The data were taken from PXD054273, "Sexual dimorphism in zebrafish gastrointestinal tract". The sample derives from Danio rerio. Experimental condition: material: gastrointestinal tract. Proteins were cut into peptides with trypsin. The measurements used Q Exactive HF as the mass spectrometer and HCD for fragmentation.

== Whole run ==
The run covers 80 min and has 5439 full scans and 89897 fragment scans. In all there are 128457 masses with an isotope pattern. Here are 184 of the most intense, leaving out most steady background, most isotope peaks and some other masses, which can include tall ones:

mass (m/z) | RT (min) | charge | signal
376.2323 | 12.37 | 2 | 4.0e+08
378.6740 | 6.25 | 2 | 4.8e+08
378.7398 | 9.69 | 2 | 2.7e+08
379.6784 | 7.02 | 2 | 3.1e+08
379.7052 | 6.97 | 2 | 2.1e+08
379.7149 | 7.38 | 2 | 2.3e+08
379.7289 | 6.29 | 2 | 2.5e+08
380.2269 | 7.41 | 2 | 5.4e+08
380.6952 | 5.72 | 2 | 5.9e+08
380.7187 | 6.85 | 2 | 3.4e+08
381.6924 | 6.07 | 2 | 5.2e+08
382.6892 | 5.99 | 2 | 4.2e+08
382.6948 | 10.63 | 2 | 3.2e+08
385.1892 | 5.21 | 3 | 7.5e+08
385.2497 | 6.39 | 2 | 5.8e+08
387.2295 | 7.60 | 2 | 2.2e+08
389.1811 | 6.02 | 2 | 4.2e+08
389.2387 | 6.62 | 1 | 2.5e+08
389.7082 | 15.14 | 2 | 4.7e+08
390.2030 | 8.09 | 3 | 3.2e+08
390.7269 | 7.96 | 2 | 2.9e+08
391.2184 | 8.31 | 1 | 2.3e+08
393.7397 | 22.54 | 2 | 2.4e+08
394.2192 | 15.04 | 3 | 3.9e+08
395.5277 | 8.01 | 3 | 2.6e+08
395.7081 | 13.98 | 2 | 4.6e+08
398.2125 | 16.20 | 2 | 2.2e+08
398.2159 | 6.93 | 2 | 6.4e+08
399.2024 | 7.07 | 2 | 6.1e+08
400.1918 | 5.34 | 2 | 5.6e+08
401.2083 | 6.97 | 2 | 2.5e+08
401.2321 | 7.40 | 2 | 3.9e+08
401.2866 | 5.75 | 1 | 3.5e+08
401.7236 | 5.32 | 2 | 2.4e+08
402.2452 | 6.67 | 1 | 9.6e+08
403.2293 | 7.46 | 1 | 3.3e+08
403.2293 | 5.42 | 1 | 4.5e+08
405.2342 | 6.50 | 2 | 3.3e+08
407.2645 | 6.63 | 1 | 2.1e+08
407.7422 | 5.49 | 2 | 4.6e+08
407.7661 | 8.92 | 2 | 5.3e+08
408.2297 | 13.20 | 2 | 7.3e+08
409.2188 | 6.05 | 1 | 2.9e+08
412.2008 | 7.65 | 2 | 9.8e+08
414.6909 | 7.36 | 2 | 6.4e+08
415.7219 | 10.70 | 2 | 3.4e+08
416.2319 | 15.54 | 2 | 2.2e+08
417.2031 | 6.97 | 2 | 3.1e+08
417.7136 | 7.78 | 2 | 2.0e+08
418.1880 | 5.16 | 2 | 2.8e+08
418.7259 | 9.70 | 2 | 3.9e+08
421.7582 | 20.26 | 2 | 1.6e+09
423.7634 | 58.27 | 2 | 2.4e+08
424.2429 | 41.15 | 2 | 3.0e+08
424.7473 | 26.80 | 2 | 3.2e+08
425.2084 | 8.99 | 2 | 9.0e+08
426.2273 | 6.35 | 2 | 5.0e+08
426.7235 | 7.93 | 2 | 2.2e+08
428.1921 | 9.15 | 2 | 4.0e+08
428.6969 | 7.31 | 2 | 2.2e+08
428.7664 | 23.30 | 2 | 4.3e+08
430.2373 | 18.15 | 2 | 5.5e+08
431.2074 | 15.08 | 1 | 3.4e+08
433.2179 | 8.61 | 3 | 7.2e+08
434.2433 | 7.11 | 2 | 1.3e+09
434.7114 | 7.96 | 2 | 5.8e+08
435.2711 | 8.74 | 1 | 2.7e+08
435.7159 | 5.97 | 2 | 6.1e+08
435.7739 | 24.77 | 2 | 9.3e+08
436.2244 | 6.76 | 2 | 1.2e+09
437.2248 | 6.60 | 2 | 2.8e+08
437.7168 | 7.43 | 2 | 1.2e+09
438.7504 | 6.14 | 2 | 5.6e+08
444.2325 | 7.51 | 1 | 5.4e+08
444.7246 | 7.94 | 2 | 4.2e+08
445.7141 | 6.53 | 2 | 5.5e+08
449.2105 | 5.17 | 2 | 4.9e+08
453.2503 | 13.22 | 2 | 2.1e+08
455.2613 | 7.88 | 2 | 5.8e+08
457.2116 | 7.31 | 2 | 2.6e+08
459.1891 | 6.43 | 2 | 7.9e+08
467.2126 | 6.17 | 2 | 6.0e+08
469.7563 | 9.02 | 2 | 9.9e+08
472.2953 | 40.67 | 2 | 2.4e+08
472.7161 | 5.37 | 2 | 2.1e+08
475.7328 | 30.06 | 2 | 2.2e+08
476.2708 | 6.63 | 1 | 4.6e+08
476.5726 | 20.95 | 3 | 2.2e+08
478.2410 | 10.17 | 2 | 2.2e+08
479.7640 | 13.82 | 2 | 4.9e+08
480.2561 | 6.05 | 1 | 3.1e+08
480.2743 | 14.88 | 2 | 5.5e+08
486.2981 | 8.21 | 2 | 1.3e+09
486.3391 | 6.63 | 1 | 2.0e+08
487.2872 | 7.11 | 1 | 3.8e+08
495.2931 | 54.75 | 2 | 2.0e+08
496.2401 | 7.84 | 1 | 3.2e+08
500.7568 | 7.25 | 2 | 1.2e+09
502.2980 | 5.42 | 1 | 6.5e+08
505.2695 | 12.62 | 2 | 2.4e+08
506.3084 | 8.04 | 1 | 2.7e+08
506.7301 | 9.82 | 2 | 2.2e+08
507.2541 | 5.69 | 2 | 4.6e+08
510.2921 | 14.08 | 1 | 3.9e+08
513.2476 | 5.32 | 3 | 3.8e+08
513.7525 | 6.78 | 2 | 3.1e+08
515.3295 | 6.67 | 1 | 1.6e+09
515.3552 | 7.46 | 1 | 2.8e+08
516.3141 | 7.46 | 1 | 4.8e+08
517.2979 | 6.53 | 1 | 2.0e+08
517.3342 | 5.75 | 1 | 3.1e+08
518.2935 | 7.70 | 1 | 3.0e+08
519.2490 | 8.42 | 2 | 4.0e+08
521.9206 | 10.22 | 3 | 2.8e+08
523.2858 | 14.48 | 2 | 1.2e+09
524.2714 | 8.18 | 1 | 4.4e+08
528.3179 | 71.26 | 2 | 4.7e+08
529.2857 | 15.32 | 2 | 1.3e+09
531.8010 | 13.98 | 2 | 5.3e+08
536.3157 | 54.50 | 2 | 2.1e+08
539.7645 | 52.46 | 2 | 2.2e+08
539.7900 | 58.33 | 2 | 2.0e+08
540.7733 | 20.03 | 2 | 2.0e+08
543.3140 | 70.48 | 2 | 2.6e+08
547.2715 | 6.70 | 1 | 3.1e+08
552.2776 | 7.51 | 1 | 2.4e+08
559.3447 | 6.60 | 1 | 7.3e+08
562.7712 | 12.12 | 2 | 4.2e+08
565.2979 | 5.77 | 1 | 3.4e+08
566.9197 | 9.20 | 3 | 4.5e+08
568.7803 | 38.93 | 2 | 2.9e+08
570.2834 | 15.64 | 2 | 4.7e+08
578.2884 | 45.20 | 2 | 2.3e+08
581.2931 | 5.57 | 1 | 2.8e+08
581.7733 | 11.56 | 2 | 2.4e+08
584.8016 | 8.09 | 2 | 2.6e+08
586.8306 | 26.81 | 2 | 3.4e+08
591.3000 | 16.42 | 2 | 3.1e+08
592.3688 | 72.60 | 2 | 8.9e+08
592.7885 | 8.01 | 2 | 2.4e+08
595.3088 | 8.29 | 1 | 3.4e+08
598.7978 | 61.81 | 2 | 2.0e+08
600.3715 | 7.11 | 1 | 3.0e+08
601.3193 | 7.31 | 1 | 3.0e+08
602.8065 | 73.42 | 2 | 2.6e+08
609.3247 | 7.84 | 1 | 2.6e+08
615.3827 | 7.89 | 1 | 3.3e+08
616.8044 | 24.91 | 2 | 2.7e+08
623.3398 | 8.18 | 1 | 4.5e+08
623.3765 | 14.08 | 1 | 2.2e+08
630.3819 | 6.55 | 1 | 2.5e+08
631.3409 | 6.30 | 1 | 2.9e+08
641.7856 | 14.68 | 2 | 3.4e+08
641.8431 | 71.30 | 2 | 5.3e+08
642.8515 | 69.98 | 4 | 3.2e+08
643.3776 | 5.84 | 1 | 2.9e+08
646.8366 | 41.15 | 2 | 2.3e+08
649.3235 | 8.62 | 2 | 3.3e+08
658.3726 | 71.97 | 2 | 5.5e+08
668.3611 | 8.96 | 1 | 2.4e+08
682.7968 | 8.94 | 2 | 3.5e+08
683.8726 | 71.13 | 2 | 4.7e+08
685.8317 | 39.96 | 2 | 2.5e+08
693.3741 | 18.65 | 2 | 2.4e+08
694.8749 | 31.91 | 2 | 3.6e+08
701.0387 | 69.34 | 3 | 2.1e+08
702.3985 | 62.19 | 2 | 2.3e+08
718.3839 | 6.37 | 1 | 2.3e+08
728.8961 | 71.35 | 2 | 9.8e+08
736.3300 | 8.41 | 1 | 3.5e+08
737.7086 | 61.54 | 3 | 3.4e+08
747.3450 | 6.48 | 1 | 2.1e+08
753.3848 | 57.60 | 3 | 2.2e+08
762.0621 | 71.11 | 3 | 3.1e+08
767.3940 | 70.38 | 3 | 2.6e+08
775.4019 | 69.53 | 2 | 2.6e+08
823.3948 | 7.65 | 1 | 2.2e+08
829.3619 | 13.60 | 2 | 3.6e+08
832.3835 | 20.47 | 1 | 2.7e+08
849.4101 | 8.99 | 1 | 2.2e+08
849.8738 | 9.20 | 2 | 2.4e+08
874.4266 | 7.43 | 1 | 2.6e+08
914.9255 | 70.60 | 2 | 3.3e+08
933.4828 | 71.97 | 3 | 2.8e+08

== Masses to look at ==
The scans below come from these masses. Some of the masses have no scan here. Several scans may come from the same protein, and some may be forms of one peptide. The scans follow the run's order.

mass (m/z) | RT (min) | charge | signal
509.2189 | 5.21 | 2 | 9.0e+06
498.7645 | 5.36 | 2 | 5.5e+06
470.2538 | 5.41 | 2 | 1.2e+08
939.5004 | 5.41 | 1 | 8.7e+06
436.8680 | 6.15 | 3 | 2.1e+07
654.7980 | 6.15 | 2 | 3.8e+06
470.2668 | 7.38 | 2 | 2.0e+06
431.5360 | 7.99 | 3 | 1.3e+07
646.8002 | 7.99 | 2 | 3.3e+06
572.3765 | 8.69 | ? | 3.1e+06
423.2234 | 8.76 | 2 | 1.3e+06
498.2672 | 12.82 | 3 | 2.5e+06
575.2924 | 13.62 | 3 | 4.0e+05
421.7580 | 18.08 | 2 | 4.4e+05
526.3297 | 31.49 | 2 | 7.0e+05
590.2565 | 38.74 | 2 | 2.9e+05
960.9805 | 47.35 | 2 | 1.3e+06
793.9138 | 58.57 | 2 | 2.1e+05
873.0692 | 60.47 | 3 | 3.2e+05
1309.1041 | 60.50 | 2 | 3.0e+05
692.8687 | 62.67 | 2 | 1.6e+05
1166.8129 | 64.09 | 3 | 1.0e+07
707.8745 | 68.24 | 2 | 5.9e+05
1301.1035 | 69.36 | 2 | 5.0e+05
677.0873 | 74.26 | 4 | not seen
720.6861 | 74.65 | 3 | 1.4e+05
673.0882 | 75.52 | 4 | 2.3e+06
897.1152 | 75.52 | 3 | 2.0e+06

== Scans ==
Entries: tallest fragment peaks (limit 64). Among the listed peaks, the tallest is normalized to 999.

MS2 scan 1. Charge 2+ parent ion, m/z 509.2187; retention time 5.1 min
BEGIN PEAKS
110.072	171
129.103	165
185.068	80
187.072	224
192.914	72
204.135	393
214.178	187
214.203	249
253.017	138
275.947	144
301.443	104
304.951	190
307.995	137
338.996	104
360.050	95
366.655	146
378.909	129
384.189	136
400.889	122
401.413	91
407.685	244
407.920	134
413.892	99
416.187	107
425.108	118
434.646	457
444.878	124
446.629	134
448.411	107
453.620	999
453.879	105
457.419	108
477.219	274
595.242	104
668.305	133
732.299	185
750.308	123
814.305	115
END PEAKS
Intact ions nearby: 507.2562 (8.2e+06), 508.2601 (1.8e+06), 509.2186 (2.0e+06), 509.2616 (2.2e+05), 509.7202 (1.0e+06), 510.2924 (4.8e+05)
Best match: GEVHM(+15.99)EDGK
Probability: 99%
Close rivals: -
From: Glyceraldehyde-3-phosphate dehydrogenase 2 (gapdh-2, Q5MJ86)
Peak identities: 110.072 -> imm(H), 129.103 -> y1-H2O, 187.072 -> b2, 204.135 -> y2, 366.655 -> y6²⁺, 384.189 -> y7-CH4SO²⁺, 416.187 -> y7²⁺, 477.219 -> parent-CH4SO²⁺, 595.242 -> y5, 668.305 -> y6-CH4SO, 732.299 -> y6, 750.308 -> b7-CH4SO, 814.305 -> b7

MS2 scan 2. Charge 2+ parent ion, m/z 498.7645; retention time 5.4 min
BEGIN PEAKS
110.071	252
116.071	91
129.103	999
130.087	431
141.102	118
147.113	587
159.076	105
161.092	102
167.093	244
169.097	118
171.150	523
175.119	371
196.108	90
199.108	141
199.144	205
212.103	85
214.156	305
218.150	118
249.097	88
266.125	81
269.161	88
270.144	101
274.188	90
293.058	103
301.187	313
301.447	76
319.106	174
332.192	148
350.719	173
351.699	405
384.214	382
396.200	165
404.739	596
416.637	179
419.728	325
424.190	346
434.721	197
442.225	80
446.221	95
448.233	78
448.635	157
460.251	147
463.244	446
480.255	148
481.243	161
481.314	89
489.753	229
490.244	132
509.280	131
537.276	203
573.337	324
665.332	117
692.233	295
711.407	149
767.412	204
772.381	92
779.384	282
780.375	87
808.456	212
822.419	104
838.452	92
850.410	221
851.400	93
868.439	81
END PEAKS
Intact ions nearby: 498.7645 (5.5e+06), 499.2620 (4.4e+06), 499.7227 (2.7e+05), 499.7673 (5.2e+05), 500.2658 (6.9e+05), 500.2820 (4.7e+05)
Best match: ASAH(+57.02)IQGGAK
Probability: 90%
Close rivals: -
From: Glyceraldehyde-3-phosphate dehydrogenase 2 (gapdh-2, Q5MJ86)
Peak identities: 110.071 -> imm(H), 129.103 -> y1-H2O, 130.087 -> y1-NH3, 147.113 -> y1, 159.076 -> b2, 212.103 -> b3-H2O, 218.150 -> y2, 332.192 -> y4, 384.214 -> y7²⁺, 396.200 -> a4, 419.728 -> y8²⁺, 424.190 -> b4, 460.251 -> y5, 463.244 -> y9²⁺, 489.753 -> parent-H2O²⁺, 490.244 -> parent-NH3²⁺, 509.280 -> a5, 537.276 -> b5, 573.337 -> y6, 665.332 -> b6, 767.412 -> y7, 779.384 -> b8, 822.419 -> a9, 838.452 -> y8, 850.410 -> b9

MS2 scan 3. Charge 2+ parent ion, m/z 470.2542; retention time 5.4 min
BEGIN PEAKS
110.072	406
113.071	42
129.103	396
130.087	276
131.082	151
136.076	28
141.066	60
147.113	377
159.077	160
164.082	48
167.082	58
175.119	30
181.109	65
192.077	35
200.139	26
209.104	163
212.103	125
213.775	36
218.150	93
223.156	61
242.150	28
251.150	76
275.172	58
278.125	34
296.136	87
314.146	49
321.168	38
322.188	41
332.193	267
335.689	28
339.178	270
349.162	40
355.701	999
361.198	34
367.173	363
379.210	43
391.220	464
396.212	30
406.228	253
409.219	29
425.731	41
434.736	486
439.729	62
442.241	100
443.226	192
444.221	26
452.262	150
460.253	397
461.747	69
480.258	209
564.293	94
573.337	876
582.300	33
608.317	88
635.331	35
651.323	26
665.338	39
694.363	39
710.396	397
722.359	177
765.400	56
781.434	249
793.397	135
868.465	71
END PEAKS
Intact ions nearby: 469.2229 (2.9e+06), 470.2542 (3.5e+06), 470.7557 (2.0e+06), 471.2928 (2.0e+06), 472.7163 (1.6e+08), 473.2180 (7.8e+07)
Compared with scan 2, this peptide measures about 57.02 Da lighter. Recurring here: scan 2's b2, y1, y2, y4, y5 and y6. Shifted by that mass: scan 2's b4 to 367.173, b5 to 480.258, b6 to 608.317, b8 to 722.359, b9 to 793.397.
Best match: ASAHIQGGAK
Probability: 99%
Close rivals: -
From: Glyceraldehyde-3-phosphate dehydrogenase 2 (gapdh-2, Q5MJ86)
Peak identities: 110.072 -> imm(H), 129.103 -> y1-H2O, 130.087 -> y1-NH3, 131.082 -> a2, 141.066 -> b2-H2O, 147.113 -> y1, 159.077 -> b2, 181.109 -> internal-AH-CO, 200.139 -> y2-H2O, 209.104 -> internal-AH, 212.103 -> b3-H2O, 218.150 -> y2, 223.156 -> internal-HI-CO, 242.150 -> internal-IQ, 251.150 -> internal-HI, 275.172 -> y3, 278.125 -> internal-SAH-H2O, 296.136 -> internal-SAH, 314.146 -> internal-QGGA, 322.188 -> internal-AHI, 332.193 -> y4, 339.178 -> a4, 349.162 -> b4-H2O, 355.701 -> y7²⁺, 367.173 -> b4, 379.210 -> internal-HIQ, 391.220 -> y8²⁺, 409.219 -> internal-SAHI, 425.731 -> y9-H2O²⁺, 434.736 -> y9²⁺, 443.226 -> y5-NH3, 452.262 -> a5, 460.253 -> y5, 480.258 -> b5, 573.337 -> y6, 608.317 -> b6, 665.338 -> b7, 694.363 -> a8, 710.396 -> y7, 722.359 -> b8, 765.400 -> a9, 781.434 -> y8, 793.397 -> b9, 868.465 -> y9

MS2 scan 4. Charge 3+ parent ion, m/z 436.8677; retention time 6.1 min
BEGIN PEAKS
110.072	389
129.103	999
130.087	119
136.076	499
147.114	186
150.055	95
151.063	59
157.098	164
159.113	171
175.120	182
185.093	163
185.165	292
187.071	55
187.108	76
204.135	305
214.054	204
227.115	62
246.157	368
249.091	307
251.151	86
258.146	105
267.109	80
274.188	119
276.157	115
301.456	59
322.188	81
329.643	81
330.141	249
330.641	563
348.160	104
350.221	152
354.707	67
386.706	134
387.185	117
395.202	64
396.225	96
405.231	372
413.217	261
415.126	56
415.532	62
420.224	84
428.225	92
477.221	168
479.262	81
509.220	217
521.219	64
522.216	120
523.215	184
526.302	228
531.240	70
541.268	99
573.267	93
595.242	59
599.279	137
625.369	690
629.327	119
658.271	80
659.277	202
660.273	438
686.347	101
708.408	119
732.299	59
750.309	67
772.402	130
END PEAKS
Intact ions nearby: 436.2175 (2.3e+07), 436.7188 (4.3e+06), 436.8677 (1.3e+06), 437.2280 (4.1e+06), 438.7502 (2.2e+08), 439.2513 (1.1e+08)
Against scan 1, the neutral mass is about 291.16 Da heavier. Recurring here: scan 1's y2, y5 and y6.
Best match: YKGEVHM(+15.99)EDGK
Probability: 99%
Close rivals: -
From: Glyceraldehyde-3-phosphate dehydrogenase 2 (gapdh-2, Q5MJ86)
Peak identities: 110.072 -> imm(H), 129.103 -> y1-H2O, 130.087 -> y1-NH3, 136.076 -> imm(Y), 147.114 -> y1, 187.108 -> y2-NH3, 204.135 -> y2, 477.221 -> y9-CH4SO²⁺, 509.220 -> y9²⁺, 531.240 -> y5-CH4SO, 541.268 -> y10-CH4SO²⁺, 573.267 -> y10²⁺, 595.242 -> y5, 732.299 -> y6

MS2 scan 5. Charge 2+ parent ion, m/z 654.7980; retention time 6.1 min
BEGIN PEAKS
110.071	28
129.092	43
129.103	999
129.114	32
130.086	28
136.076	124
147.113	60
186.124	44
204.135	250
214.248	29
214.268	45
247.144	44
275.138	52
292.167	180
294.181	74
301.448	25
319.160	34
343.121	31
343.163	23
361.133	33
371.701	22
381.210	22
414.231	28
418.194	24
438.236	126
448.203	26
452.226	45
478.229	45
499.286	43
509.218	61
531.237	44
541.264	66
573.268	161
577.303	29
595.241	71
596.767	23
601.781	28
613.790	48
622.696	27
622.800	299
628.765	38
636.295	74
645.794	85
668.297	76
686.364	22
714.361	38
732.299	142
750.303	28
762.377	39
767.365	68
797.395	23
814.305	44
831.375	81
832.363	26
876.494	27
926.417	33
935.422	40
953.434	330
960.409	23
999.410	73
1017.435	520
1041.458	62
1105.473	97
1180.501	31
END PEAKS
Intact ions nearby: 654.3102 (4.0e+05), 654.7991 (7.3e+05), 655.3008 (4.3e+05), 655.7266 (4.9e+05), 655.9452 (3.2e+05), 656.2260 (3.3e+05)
Same neutral mass as scan 4, in a different charge state and at about the same time. Shared peaks include scan 4's y1, y2, y5, y6, y9²⁺ and y10²⁺.
Best match: YKGEVHM(+15.99)EDGK
Probability: 99%
Close rivals: -
From: Glyceraldehyde-3-phosphate dehydrogenase 2 (gapdh-2, Q5MJ86)
Peak identities: 110.071 -> imm(H), 129.103 -> y1-H2O, 130.086 -> y1-NH3, 136.076 -> imm(Y), 147.113 -> y1, 186.124 -> y2-H2O, 204.135 -> y2, 275.138 -> b2-NH3, 292.167 -> b2, 319.160 -> y3, 448.203 -> y4, 478.229 -> b4, 509.218 -> y9²⁺, 573.268 -> y10²⁺, 577.303 -> b5, 595.241 -> y5, 622.800 -> parent-CH4SO²⁺, 645.794 -> parent-H2O²⁺, 668.297 -> y6-CH4SO, 686.364 -> a6, 714.361 -> b6, 732.299 -> y6, 767.365 -> y7-CH4SO, 797.395 -> b7-CH4SO, 831.375 -> y7, 953.434 -> y9-CH4SO, 960.409 -> y8, 999.410 -> y9-H2O, 1017.435 -> y9, 1105.473 -> b9

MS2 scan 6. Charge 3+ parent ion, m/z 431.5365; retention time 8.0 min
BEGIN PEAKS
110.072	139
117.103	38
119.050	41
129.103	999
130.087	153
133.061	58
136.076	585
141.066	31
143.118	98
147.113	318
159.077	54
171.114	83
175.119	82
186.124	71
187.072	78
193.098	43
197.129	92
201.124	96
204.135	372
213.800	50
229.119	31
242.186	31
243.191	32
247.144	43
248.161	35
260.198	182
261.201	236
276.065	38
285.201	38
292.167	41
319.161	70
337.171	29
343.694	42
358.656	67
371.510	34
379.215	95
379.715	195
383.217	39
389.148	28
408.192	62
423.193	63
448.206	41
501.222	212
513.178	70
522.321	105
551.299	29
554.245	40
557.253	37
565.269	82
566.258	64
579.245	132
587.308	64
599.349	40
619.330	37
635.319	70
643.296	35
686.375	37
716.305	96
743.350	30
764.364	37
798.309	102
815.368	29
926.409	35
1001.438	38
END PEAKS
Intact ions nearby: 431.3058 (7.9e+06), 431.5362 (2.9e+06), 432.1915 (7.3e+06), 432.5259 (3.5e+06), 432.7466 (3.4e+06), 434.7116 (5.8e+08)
Against scan 4, the neutral mass is about 15.99 Da lighter. Recurring here: scan 4's y1 and y2. Moved by the same mass, divided by the ion's charge: that scan's y5 to 579.245, y6 to 716.305, y9²⁺ to 501.222, y10²⁺ to 565.269.
Best match: YKGEVHMEDGK
Probability: 99%
Close rivals: -
From: Glyceraldehyde-3-phosphate dehydrogenase 2 (gapdh-2, Q5MJ86)
Peak identities: 110.072 -> imm(H), 129.103 -> y1-H2O, 130.087 -> y1-NH3, 136.076 -> imm(Y), 147.113 -> y1, 186.124 -> y2-H2O, 204.135 -> y2, 292.167 -> b2, 319.161 -> y3, 358.656 -> y6²⁺, 408.192 -> y7²⁺, 448.206 -> y4, 501.222 -> y9²⁺, 513.178 -> internal-HMED, 565.269 -> y10²⁺, 579.245 -> y5, 716.305 -> y6, 815.368 -> y7, 926.409 -> y8-H2O, 1001.438 -> y9

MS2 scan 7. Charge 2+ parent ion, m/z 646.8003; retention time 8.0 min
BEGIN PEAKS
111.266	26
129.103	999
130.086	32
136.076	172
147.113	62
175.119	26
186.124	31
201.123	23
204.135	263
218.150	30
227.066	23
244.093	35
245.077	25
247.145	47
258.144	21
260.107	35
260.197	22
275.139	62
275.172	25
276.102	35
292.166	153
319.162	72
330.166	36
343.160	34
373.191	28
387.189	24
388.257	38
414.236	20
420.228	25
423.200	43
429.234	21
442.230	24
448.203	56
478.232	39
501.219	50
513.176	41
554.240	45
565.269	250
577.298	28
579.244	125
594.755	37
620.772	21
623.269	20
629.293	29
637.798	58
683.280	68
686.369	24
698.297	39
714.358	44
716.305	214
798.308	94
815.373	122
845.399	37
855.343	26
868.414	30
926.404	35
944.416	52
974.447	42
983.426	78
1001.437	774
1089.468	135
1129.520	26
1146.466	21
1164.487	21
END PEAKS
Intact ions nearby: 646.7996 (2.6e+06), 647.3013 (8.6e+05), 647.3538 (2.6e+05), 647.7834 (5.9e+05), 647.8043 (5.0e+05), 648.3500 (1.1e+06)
Same neutral mass as scan 6, at another charge and at about the same time. The peaks in common include that scan's y3, y4, y5, y6, y7, y9, y9²⁺ and y10²⁺.
Best match: YKGEVHMEDGK
Probability: 99%
Close rivals: -
From: Glyceraldehyde-3-phosphate dehydrogenase 2 (gapdh-2, Q5MJ86)
Peak identities: 129.103 -> y1-H2O, 130.086 -> y1-NH3, 136.076 -> imm(Y), 147.113 -> y1, 186.124 -> y2-H2O, 204.135 -> y2, 227.066 -> internal-ED-H2O, 245.077 -> internal-ED, 275.139 -> b2-NH3, 292.166 -> b2, 319.162 -> y3, 414.236 -> internal-KGEV, 423.200 -> b7²⁺, 448.203 -> y4, 478.232 -> b4, 501.219 -> y9²⁺, 513.176 -> internal-HMED, 565.269 -> y10²⁺, 577.298 -> b5, 579.244 -> y5, 637.798 -> parent-H2O²⁺, 698.297 -> y6-H2O, 714.358 -> b6, 716.305 -> y6, 815.373 -> y7, 845.399 -> b7, 926.404 -> y8-H2O, 944.416 -> y8, 974.447 -> b8, 983.426 -> y9-H2O, 1001.437 -> y9, 1089.468 -> b9

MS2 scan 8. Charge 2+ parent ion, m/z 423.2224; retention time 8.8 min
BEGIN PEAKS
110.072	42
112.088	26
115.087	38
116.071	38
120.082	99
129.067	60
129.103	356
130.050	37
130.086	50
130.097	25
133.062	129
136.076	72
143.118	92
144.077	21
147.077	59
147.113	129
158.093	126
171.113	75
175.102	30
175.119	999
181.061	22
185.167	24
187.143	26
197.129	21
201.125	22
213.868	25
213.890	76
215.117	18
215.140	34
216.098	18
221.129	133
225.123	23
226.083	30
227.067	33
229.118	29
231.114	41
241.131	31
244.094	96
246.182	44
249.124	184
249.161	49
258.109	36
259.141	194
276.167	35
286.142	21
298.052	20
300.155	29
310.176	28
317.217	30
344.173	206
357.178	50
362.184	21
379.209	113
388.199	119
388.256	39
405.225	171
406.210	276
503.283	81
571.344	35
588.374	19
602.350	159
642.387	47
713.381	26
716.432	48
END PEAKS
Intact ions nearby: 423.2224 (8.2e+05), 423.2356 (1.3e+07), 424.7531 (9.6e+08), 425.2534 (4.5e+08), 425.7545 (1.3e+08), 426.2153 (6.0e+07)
Best match: DQVDAAVK
Probability: 90%
Close rivals: -
From: Bifunctional glutamate/proline--tRNA ligase (eprs1, A0A8M3ARK1)
Peak identities: 129.103 -> y1-H2O, 130.086 -> y1-NH3, 147.113 -> y1, 216.098 -> a2, 226.083 -> b2-H2O, 227.067 -> b2-NH3, 244.094 -> b2, 246.182 -> y2, 317.217 -> y3, 388.256 -> y4, 503.283 -> y5, 602.350 -> y6, 713.381 -> y7-NH3

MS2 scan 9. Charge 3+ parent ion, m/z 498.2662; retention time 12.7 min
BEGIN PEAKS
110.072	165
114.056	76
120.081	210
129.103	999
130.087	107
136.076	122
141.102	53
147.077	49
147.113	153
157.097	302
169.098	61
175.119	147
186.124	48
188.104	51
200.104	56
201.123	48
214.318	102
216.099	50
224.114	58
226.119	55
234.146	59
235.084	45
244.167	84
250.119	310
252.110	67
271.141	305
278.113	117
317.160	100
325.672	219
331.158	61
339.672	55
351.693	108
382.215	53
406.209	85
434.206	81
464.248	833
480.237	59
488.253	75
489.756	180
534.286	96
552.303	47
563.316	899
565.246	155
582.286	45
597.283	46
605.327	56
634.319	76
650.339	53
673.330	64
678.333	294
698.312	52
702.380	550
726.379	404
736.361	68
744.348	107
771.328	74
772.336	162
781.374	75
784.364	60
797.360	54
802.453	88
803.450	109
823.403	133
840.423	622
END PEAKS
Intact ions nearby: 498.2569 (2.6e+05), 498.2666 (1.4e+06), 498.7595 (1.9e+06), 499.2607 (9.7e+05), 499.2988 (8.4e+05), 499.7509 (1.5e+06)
Best match: GAH(+57.02)QNIIPASTGAAK
Probability: 35%
Close rivals: -
From: Glyceraldehyde-3-phosphate dehydrogenase 2 (gapdh-2, Q5MJ86), if the peptide is right
Peak identities: 110.072 -> imm(H), 129.103 -> y1-H2O, 130.087 -> y1-NH3, 147.113 -> y1, 201.123 -> y2-NH3, 331.158 -> b6-NH3²⁺, 339.672 -> b6²⁺, 351.693 -> y8²⁺, 534.286 -> y6, 565.246 -> b5, 605.327 -> y7, 650.339 -> a6, 678.333 -> b6, 702.380 -> y8

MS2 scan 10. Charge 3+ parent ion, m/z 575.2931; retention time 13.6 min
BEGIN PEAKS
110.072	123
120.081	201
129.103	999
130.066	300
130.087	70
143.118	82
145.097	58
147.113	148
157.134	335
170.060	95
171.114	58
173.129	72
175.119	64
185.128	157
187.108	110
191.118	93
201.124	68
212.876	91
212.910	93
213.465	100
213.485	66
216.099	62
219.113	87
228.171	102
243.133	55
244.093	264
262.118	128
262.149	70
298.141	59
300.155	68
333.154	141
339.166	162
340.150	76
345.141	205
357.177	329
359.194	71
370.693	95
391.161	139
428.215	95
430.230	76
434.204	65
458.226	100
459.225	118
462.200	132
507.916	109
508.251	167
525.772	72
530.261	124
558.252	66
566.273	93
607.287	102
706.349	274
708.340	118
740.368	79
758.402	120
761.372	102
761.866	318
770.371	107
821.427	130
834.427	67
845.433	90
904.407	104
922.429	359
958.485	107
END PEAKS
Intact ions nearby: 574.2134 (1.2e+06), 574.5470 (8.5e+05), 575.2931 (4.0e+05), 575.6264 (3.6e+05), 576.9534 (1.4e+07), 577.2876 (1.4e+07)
Best match: AIQGATSHHLGQNFSR
Probability: 90%
Close rivals: -
From: Bifunctional glutamate/proline--tRNA ligase (eprs1, A0A8M3ARK1)
Peak identities: 110.072 -> imm(H), 120.081 -> imm(F), 157.134 -> a2, 175.119 -> y1, 185.128 -> b2, 262.149 -> y2, 706.349 -> y13²⁺, 708.340 -> y6, 761.372 -> y14-H2O²⁺, 761.866 -> y14-NH3²⁺, 770.371 -> y14²⁺, 821.427 -> y7, 958.485 -> y8

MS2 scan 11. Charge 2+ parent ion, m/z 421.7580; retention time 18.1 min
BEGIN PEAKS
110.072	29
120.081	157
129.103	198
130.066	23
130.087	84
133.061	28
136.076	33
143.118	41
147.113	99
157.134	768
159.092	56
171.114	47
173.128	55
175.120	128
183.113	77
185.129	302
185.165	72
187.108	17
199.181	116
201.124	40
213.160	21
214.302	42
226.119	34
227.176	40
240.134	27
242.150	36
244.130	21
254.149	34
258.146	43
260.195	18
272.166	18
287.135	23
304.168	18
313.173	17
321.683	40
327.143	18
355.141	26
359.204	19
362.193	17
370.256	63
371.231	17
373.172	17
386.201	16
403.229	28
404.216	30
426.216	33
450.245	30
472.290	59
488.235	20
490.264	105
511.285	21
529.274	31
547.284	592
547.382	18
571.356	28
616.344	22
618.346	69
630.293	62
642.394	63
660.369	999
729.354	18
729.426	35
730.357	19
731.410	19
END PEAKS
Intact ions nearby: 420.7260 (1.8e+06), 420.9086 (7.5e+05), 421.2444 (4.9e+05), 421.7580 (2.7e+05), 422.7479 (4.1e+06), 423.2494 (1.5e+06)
Best match: LSAVLSPR
Probability: 90%
Close rivals: -
From: Uncharacterized protein wu:fi37e09 isoform X1 (wu:fi37e09, A0A8M1RI06)
Peak identities: 173.128 -> a2, 175.120 -> y1, 183.113 -> b2-H2O, 201.124 -> b2, 254.149 -> b3-H2O, 359.204 -> y3, 371.231 -> b4, 472.290 -> y4, 642.394 -> y6, 729.426 -> y7

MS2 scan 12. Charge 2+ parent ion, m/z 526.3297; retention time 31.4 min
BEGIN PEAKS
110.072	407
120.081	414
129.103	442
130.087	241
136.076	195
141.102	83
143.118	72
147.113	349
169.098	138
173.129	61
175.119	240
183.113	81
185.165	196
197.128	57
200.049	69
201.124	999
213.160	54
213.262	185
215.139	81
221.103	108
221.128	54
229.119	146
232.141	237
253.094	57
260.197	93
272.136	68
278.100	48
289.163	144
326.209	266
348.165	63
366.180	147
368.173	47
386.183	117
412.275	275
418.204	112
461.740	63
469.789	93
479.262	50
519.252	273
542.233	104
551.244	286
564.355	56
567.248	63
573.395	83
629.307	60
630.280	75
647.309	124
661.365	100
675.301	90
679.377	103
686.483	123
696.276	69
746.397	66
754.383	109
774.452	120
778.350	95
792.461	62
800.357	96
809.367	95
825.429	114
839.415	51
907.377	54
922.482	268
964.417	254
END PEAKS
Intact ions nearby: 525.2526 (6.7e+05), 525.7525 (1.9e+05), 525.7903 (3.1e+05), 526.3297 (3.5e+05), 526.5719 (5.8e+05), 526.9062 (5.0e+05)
Best match: LDHIVTIIK
Probability: 99%
Close rivals: -
From: type I protein arginine methyltransferase (prmt1, F1R3J9)
Peak identities: 110.072 -> imm(H), 129.103 -> y1-H2O, 130.087 -> y1-NH3, 147.113 -> y1, 201.124 -> a2, 229.119 -> b2, 260.197 -> y2, 348.165 -> b3-H2O, 366.180 -> b3, 412.275 -> y7²⁺, 469.789 -> y8²⁺, 479.262 -> b4, 573.395 -> y5, 661.365 -> b6-H2O, 679.377 -> b6, 686.483 -> y6, 774.452 -> b7-H2O, 792.461 -> b7
Another precursor seems to contribute: DLTFHGEMQTENR [z=3] - 175.119 -> y1, 289.163 -> y2, 418.204 -> y3, 519.252 -> y4, 647.309 -> y5, 778.350 -> y6, 800.357 -> b7, 964.417 -> y8

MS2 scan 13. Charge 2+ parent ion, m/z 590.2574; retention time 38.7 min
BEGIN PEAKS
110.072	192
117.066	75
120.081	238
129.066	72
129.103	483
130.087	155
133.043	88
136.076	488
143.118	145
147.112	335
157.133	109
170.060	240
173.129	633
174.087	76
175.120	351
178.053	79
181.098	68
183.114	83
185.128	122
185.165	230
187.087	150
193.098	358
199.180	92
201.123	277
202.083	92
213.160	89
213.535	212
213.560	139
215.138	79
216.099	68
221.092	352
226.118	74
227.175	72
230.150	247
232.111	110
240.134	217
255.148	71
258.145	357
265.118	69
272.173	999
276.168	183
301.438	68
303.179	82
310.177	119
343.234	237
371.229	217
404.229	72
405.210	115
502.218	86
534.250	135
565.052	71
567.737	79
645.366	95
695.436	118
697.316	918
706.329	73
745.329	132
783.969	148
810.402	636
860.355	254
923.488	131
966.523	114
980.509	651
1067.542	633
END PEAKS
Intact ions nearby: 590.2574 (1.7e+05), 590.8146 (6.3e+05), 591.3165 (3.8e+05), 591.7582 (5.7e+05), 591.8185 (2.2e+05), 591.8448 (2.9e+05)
Best match: GYVDGWDDPR
Probability: 99%
Close rivals: -
From: Bifunctional glutamate/proline--tRNA ligase (eprs1, A0A8M3ARK1)
Peak identities: 136.076 -> imm(Y), 175.120 -> y1, 193.098 -> a2, 221.092 -> b2, 255.148 -> y2-NH3, 272.173 -> y2, 745.329 -> y6, 860.355 -> y7
Another precursor seems to contribute: ISGLIYEETR [z=2] - 201.123 -> b2, 258.145 -> b3, 276.168 -> y2, 371.229 -> b4, 405.210 -> y3, 534.250 -> y4, 697.316 -> y5, 810.402 -> y6, 923.488 -> y7, 980.509 -> y8, 1067.542 -> y9

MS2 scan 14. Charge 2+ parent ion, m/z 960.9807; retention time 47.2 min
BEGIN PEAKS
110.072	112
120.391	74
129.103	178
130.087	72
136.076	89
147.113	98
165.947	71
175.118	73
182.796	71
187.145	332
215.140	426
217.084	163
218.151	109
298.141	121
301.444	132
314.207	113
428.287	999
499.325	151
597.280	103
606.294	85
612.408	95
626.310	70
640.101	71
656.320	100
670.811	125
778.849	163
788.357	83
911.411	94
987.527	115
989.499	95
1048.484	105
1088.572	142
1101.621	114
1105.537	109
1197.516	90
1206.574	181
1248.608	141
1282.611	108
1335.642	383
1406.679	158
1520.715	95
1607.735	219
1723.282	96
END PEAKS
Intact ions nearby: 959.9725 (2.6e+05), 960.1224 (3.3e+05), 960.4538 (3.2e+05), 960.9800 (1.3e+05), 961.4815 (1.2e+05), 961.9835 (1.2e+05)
Best match: TIVSNASC(+57.02)TTNC(+57.02)LAPLAK
Probability: 99%
Close rivals: -
From: Glyceraldehyde-3-phosphate dehydrogenase 2 (gapdh-2, Q5MJ86)
Peak identities: 129.103 -> y1-H2O, 130.087 -> y1-NH3, 147.113 -> y1, 187.145 -> a2, 215.140 -> b2, 218.151 -> y2, 314.207 -> b3, 428.287 -> y4, 499.325 -> y5, 612.408 -> y6, 656.320 -> b7-NH3, 987.527 -> y9, 1088.572 -> y10, 1248.608 -> y11, 1335.642 -> y12, 1406.679 -> y13, 1520.715 -> y14, 1607.735 -> y15

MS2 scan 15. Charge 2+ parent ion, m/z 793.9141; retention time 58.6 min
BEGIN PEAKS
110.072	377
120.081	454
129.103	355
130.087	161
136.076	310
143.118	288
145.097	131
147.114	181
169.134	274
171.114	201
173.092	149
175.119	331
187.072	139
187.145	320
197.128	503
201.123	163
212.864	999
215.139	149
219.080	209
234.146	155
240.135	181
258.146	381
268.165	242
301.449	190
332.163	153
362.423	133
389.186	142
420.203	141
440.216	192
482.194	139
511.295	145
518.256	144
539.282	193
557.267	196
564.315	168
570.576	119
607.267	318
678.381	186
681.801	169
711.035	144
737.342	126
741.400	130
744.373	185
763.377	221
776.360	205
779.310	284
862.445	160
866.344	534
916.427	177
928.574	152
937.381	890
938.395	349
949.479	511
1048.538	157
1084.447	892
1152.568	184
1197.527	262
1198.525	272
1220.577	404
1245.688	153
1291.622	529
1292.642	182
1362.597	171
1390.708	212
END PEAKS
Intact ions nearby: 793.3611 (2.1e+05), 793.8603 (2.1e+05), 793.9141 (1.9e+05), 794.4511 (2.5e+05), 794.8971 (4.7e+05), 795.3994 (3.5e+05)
Best match: VPVAD(+57.02)VSVVDLTC(+57.02)R
Probability: 90%
Close rivals: -
From: Glyceraldehyde-3-phosphate dehydrogenase 2 (gapdh-2, Q5MJ86)
Peak identities: 169.134 -> a2, 175.119 -> y1, 197.128 -> b2, 268.165 -> internal-PVA, 440.216 -> internal-PVAD(+57.02), 539.282 -> b5, 744.373 -> y13²⁺, 763.377 -> y6, 862.445 -> y7, 949.479 -> y8, 1048.538 -> y9, 1220.577 -> y10, 1291.622 -> y11, 1390.708 -> y12

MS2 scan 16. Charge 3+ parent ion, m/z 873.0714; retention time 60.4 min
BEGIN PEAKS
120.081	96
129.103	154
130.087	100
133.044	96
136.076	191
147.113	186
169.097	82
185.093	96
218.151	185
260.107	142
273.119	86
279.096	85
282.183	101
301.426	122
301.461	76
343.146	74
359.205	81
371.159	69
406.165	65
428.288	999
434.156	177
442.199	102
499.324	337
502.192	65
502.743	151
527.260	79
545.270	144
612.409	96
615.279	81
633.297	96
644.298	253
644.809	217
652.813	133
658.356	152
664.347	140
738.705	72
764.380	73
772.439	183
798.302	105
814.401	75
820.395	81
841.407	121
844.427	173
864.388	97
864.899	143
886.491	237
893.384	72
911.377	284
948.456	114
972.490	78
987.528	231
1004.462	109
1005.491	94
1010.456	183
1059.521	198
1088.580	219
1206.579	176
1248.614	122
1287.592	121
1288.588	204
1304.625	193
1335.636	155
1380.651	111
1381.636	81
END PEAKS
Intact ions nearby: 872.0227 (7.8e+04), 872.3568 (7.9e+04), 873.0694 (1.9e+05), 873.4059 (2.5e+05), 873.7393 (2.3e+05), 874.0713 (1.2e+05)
Compared with scan 14, this peptide measures about 696.25 Da heavier. The peaks in common include scan 14's y2, y4, y5, y6, y9, y10, y11 and y12. Moved by the same mass: scan 14's b2 to 911.377 (b8 here), b3 to 1010.456 (b9 here).
Best match: YDPSSM(+15.99)TIVSNASC(+57.02)TTNC(+57.02)LAPLAK
Probability: 99%
Close rivals: -
From: Glyceraldehyde-3-phosphate dehydrogenase 2 (gapdh-2, Q5MJ86)
Peak identities: 129.103 -> y1-H2O, 130.087 -> y1-NH3, 133.044 -> imm(C(cam)), 136.076 -> imm(Y), 147.113 -> y1, 169.097 -> internal-AP, 185.093 -> internal-PS, 218.151 -> y2, 273.119 -> internal-SNA, 279.096 -> b2, 282.183 -> internal-LAP, 428.288 -> y4, 499.324 -> y5, 612.409 -> y6, 633.297 -> internal-PSSM(+15.99)TI, 772.439 -> y7, 798.302 -> b7, 886.491 -> y8, 893.384 -> b8-H2O, 911.377 -> b8, 987.528 -> y9, 1010.456 -> b9, 1088.580 -> y10, 1248.614 -> y11, 1335.636 -> y12

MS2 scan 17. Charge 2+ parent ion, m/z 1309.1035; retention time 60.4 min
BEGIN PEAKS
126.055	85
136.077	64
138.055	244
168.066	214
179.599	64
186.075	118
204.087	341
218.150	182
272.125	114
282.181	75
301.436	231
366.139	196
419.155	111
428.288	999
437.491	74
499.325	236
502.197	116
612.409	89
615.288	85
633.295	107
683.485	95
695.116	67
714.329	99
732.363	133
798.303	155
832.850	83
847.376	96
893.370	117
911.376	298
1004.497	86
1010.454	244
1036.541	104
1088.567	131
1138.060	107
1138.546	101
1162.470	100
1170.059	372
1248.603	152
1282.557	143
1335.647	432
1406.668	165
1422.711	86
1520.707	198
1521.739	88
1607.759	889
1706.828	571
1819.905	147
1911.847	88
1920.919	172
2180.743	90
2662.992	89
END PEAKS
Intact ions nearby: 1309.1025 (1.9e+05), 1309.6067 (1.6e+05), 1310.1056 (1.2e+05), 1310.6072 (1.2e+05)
The same neutral mass as scan 16, in a different charge state and at about the same time. Shared peaks include scan 16's b9, y2, y4, y5, y6, y10, y11 and y12.
Best match: YDPSSM(+15.99)TIVSNASC(+57.02)TTNC(+57.02)LAPLAK
Probability: 99%
Close rivals: -
From: Glyceraldehyde-3-phosphate dehydrogenase 2 (gapdh-2, Q5MJ86)
Peak identities: 136.077 -> imm(Y), 218.150 -> y2, 272.125 -> internal-PSS, 282.181 -> internal-LAP, 428.288 -> y4, 499.325 -> y5, 612.409 -> y6, 633.295 -> internal-PSSM(+15.99)TI, 798.303 -> b7, 893.370 -> b8-H2O, 911.376 -> b8, 1010.454 -> b9, 1088.567 -> y10, 1138.060 -> y22-CH4SO²⁺, 1170.059 -> y22²⁺, 1248.603 -> y11, 1282.557 -> b12, 1335.647 -> y12, 1406.668 -> y13, 1520.707 -> y14, 1607.759 -> y15, 1706.828 -> y16, 1819.905 -> y17

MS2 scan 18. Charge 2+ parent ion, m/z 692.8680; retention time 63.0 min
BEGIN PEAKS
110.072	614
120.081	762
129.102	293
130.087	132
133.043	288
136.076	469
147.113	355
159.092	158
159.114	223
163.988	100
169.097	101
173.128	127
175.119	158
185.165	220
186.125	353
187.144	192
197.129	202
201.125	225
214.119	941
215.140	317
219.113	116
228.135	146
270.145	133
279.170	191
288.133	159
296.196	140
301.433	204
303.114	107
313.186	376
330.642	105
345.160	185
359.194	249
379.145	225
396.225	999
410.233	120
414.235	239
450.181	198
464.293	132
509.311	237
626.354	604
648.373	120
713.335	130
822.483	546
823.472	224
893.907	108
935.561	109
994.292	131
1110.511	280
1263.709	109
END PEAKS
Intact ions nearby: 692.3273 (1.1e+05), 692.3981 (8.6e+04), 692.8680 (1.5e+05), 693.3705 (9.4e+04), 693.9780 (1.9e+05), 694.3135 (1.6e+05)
Best match: FAC(+57.02)ALPVPGLPDK
Probability: 99%
Close rivals: -
From: a variant or close relative of Sorting nexin (snx9b, A0A8M9PBT0)
Peak identities: 120.081 -> imm(F), 129.102 -> y1-H2O, 130.087 -> y1-NH3, 133.043 -> imm(C(cam)), 147.113 -> y1, 219.113 -> b2, 303.114 -> internal-AC(+57.02)A, 345.160 -> internal-C(+57.02)AL, 359.194 -> y3, 379.145 -> b3, 450.181 -> b4, 626.354 -> y6, 822.483 -> y8, 935.561 -> y9

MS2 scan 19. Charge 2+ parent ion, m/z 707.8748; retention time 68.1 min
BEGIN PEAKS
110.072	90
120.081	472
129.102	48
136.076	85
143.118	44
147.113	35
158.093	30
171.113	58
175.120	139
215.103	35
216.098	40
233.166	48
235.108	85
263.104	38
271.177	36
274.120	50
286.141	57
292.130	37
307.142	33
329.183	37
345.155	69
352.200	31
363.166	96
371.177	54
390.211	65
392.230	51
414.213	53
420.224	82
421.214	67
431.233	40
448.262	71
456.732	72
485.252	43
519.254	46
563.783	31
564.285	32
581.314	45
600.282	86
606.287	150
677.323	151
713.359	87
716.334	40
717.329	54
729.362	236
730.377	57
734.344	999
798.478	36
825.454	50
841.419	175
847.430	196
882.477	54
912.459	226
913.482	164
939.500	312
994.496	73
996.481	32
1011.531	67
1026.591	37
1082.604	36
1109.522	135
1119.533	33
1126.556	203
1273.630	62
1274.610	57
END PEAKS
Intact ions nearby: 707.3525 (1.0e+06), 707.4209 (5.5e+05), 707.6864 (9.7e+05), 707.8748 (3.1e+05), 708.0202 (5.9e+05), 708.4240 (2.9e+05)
Best match: FGSAIPIPC(+57.02)LPDK
Probability: 90%
Close rivals: -
From: Sorting nexin (snx9b, A0A8M9PBT0)
Peak identities: 120.081 -> imm(F), 129.102 -> y1-H2O, 147.113 -> y1, 216.098 -> internal-GSA, 274.120 -> b3-H2O, 292.130 -> b3, 329.183 -> internal-GSAI, 345.155 -> b4-H2O, 363.166 -> b4, 371.177 -> internal-IPC(+57.02), 581.314 -> internal-PIPC(+57.02)L, 729.362 -> y6, 939.500 -> y8

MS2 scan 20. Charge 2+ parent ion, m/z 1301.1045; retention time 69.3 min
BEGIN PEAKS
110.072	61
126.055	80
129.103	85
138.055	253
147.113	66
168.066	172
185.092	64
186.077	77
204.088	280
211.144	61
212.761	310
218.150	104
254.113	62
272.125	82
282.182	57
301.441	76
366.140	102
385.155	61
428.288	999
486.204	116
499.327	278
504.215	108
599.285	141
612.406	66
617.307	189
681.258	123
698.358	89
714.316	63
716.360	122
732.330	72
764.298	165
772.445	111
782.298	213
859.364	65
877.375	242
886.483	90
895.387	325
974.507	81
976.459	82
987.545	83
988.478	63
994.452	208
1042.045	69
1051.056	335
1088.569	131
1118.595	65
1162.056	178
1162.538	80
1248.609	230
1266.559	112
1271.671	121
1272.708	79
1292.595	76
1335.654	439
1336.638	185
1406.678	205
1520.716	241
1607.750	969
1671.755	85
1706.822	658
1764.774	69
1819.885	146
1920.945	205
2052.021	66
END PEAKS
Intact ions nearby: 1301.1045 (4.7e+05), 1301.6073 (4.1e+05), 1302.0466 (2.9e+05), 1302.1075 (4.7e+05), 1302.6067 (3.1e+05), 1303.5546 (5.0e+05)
Against scan 16, this peptide measures about 16.00 Da lighter. Shared peaks include that scan's y5, y6, y7, y8, y9, y10, y11 and y12. Shifted by that mass: that scan's b7 to 782.298, b8 to 895.387, b9 to 994.452.
Best match: YDPSSMTIVSNASC(+57.02)TTNC(+57.02)LAPLAK
Probability: 99%
Close rivals: -
From: Glyceraldehyde-3-phosphate dehydrogenase 2 (gapdh-2, Q5MJ86)
Peak identities: 129.103 -> y1-H2O, 147.113 -> y1, 185.092 -> internal-PS, 211.144 -> internal-PL, 218.150 -> y2, 254.113 -> internal-PSS-H2O, 272.125 -> internal-PSS, 282.182 -> internal-LAP, 428.288 -> y4, 499.327 -> y5, 504.215 -> internal-PSSMT, 612.406 -> y6, 681.258 -> b6, 764.298 -> b7-H2O, 772.445 -> y7, 782.298 -> b7, 877.375 -> b8-H2O, 886.483 -> y8, 895.387 -> b8, 976.459 -> b9-H2O, 987.545 -> y9, 994.452 -> b9, 1088.569 -> y10, 1162.056 -> y22²⁺, 1248.609 -> y11, 1266.559 -> b12, 1292.595 -> parent-NH3²⁺, 1335.654 -> y12, 1406.678 -> y13, 1520.716 -> y14, 1607.750 -> y15, 1706.822 -> y16, 1819.885 -> y17, 1920.945 -> y18, 2052.021 -> y19

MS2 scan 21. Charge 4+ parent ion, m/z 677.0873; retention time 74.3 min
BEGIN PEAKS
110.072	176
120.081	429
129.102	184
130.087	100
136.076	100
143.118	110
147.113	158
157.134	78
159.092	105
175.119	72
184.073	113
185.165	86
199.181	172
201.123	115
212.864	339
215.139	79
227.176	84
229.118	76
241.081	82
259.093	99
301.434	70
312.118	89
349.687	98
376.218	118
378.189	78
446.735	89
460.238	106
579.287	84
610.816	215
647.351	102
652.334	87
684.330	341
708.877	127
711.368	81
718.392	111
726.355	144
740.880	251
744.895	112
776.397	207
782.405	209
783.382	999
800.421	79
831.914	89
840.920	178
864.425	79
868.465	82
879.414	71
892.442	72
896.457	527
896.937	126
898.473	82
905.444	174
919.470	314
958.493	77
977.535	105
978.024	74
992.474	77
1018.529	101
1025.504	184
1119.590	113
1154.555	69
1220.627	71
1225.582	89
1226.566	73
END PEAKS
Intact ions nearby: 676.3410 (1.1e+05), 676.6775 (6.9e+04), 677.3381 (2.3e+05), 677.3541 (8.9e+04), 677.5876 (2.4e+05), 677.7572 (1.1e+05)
Best match: VIHDNFGIEEALM(+15.99)TTVHAYTATQK
Probability: 99%
Close rivals: -
From: Glyceraldehyde-3-phosphate dehydrogenase 2 (gapdh-2, Q5MJ86)
Peak identities: 110.072 -> imm(H), 120.081 -> imm(F), 129.102 -> y1-H2O, 130.087 -> y1-NH3, 136.076 -> imm(Y), 147.113 -> y1, 185.165 -> a2, 201.123 -> internal-TV, 241.081 -> internal-EE-H2O, 259.093 -> internal-EE, 376.218 -> y3, 460.238 -> y8²⁺, 579.287 -> b5, 610.816 -> y11²⁺, 652.334 -> y12-CH4SO²⁺, 684.330 -> y12²⁺, 708.877 -> y13-CH4SO²⁺, 711.368 -> y6, 726.355 -> b6, 740.880 -> y13²⁺, 776.397 -> y14²⁺, 782.405 -> y7, 783.382 -> b7, 831.914 -> y15-H2O²⁺, 840.920 -> y15²⁺, 868.465 -> a8, 896.457 -> b8, 896.937 -> y16-NH3²⁺, 905.444 -> y16²⁺, 919.470 -> y8, 1018.529 -> y9, 1025.504 -> b9, 1119.590 -> y10, 1154.555 -> b10, 1220.627 -> y11, 1225.582 -> b11

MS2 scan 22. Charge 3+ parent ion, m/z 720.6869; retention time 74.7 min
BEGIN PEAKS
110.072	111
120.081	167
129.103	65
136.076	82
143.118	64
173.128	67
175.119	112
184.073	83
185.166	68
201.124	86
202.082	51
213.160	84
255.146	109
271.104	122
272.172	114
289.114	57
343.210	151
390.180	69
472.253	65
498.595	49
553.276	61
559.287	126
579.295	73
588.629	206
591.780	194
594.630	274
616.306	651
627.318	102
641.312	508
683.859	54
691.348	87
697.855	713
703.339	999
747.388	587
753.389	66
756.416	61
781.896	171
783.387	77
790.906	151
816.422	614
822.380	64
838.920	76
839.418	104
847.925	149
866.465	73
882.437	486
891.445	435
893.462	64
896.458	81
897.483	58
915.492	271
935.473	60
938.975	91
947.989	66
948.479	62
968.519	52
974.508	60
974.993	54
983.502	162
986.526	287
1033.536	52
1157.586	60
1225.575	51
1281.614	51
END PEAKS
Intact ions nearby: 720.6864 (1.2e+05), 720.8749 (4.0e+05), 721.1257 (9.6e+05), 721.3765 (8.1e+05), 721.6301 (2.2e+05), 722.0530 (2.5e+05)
Relative to scan 21, this peptide measures about 545.28 Da lighter. Recurring here: scan 21's b5, b7, b8 and b11.
Best match: VIHDNFGIEEALMTTVHAY
Probability: 90%
Close rivals: -
From: Glyceraldehyde-3-phosphate dehydrogenase 2 (gapdh-2, Q5MJ86)
Peak identities: 110.072 -> imm(H), 120.081 -> imm(F), 136.076 -> imm(Y), 185.166 -> a2, 213.160 -> b2, 390.180 -> y3, 579.295 -> b5, 691.348 -> y6, 783.387 -> b7, 822.380 -> y7, 839.418 -> y15-H2O²⁺, 896.458 -> b8, 935.473 -> y8, 1225.575 -> b11

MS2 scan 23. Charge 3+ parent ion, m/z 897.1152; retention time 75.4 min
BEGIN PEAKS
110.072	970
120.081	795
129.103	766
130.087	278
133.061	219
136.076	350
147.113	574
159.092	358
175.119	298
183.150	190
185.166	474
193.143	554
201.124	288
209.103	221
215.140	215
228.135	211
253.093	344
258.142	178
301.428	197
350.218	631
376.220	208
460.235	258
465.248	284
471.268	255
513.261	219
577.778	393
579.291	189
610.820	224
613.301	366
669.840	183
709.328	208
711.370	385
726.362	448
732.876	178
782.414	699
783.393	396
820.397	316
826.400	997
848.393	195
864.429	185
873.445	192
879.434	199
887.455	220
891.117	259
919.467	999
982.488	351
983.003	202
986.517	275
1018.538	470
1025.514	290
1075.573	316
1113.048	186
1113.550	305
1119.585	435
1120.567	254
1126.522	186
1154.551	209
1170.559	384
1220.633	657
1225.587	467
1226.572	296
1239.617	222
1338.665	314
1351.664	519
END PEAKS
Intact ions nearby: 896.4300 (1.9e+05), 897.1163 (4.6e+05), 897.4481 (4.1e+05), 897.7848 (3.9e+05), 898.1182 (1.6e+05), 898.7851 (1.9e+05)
Against scan 21, this peptide measures about 16.00 Da lighter. The peaks in common include scan 21's y6, y7, y8, y8²⁺, y9, y10, y11 and y11²⁺. Moved by the same mass, divided by the ion's charge: that scan's y13²⁺ to 732.876.
Best match: VIHDNFGIEEALMTTVHAYTATQK
Probability: 99%
Close rivals: -
From: Glyceraldehyde-3-phosphate dehydrogenase 2 (gapdh-2, Q5MJ86)
Peak identities: 110.072 -> imm(H), 120.081 -> imm(F), 129.103 -> y1-H2O, 130.087 -> y1-NH3, 136.076 -> imm(Y), 147.113 -> y1, 185.166 -> a2, 201.124 -> internal-TV, 209.103 -> internal-HA, 253.093 -> internal-HD, 258.142 -> y2-NH3, 350.218 -> b3, 376.220 -> y3, 460.235 -> y8²⁺, 465.248 -> b4, 513.261 -> b9²⁺, 577.778 -> b10²⁺, 579.291 -> b5, 610.820 -> y11²⁺, 613.301 -> b11²⁺, 669.840 -> b12²⁺, 709.328 -> b6-NH3, 711.370 -> y6, 726.362 -> b6, 732.876 -> y13²⁺, 782.414 -> y7, 783.393 -> b7, 826.400 -> y22³⁺, 879.434 -> b8-NH3, 891.117 -> parent-H2O³⁺, 919.467 -> y8, 982.488 -> y18²⁺, 1018.538 -> y9, 1025.514 -> b9, 1113.048 -> y20²⁺, 1113.550 -> b20-NH3²⁺, 1119.585 -> y10, 1154.551 -> b10, 1170.559 -> y21²⁺, 1220.633 -> y11, 1225.587 -> b11, 1338.665 -> b12, 1351.664 -> y12

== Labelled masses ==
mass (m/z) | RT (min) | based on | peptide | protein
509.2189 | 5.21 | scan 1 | GEVHM(+15.99)EDGK | gapdh-2
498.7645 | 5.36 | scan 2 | ASAH(+57.02)IQGGAK | gapdh-2
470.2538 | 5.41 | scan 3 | ASAHIQGGAK | gapdh-2
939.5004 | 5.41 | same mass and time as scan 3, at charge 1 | ASAHIQGGAK | gapdh-2
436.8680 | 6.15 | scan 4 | YKGEVHM(+15.99)EDGK | gapdh-2
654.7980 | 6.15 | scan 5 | YKGEVHM(+15.99)EDGK | gapdh-2
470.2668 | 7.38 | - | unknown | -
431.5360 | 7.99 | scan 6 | YKGEVHMEDGK | gapdh-2
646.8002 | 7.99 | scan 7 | YKGEVHMEDGK | gapdh-2
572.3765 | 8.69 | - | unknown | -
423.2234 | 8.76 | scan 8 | DQVDAAVK | eprs1
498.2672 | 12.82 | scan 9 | GAH(+57.02)QNIIPASTGAAK (only a guess) | gapdh-2, if the peptide is right
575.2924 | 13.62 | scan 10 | AIQGATSHHLGQNFSR | eprs1
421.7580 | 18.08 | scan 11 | LSAVLSPR | wu:fi37e09
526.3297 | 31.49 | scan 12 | LDHIVTIIK | prmt1
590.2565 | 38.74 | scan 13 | GYVDGWDDPR | eprs1
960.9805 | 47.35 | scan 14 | TIVSNASC(+57.02)TTNC(+57.02)LAPLAK | gapdh-2
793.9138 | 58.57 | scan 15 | VPVAD(+57.02)VSVVDLTC(+57.02)R | gapdh-2
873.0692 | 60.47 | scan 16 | YDPSSM(+15.99)TIVSNASC(+57.02)TTNC(+57.02)LAPLAK | gapdh-2
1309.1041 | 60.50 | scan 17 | YDPSSM(+15.99)TIVSNASC(+57.02)TTNC(+57.02)LAPLAK | gapdh-2
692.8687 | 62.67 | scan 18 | FAC(+57.02)ALPVPGLPDK | a variant or close relative of snx9b
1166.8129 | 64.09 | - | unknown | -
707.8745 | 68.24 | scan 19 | FGSAIPIPC(+57.02)LPDK | snx9b
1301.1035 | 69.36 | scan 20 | YDPSSMTIVSNASC(+57.02)TTNC(+57.02)LAPLAK | gapdh-2
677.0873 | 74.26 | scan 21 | VIHDNFGIEEALM(+15.99)TTVHAYTATQK | gapdh-2
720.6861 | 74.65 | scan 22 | VIHDNFGIEEALMTTVHAY | gapdh-2
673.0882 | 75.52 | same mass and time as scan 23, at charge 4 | VIHDNFGIEEALMTTVHAYTATQK | gapdh-2
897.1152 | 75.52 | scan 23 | VIHDNFGIEEALMTTVHAYTATQK | gapdh-2

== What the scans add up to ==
- Scans 1, 2, 3, 4, 5, 6, 7, 14, 15, 16, 17, 20, 21, 22 and 23: 8 peptides of Glyceraldehyde-3-phosphate dehydrogenase 2 (gapdh-2, Q5MJ86). These scans cover residues 55-65, 107-116, 139-186 and 235-248 of its 335 residues. Scan 9 may belong here too.
- Scans 8, 10 and 13: 3 peptides of Bifunctional glutamate/proline--tRNA ligase (eprs1, A0A8M3ARK1). These scans cover residues 444-453, 933-940 and 1413-1428 of its 1690 residues.
- Scans 18 and 19: 2 peptides of Sorting nexin (snx9b, A0A8M9PBT0) or of its close relatives.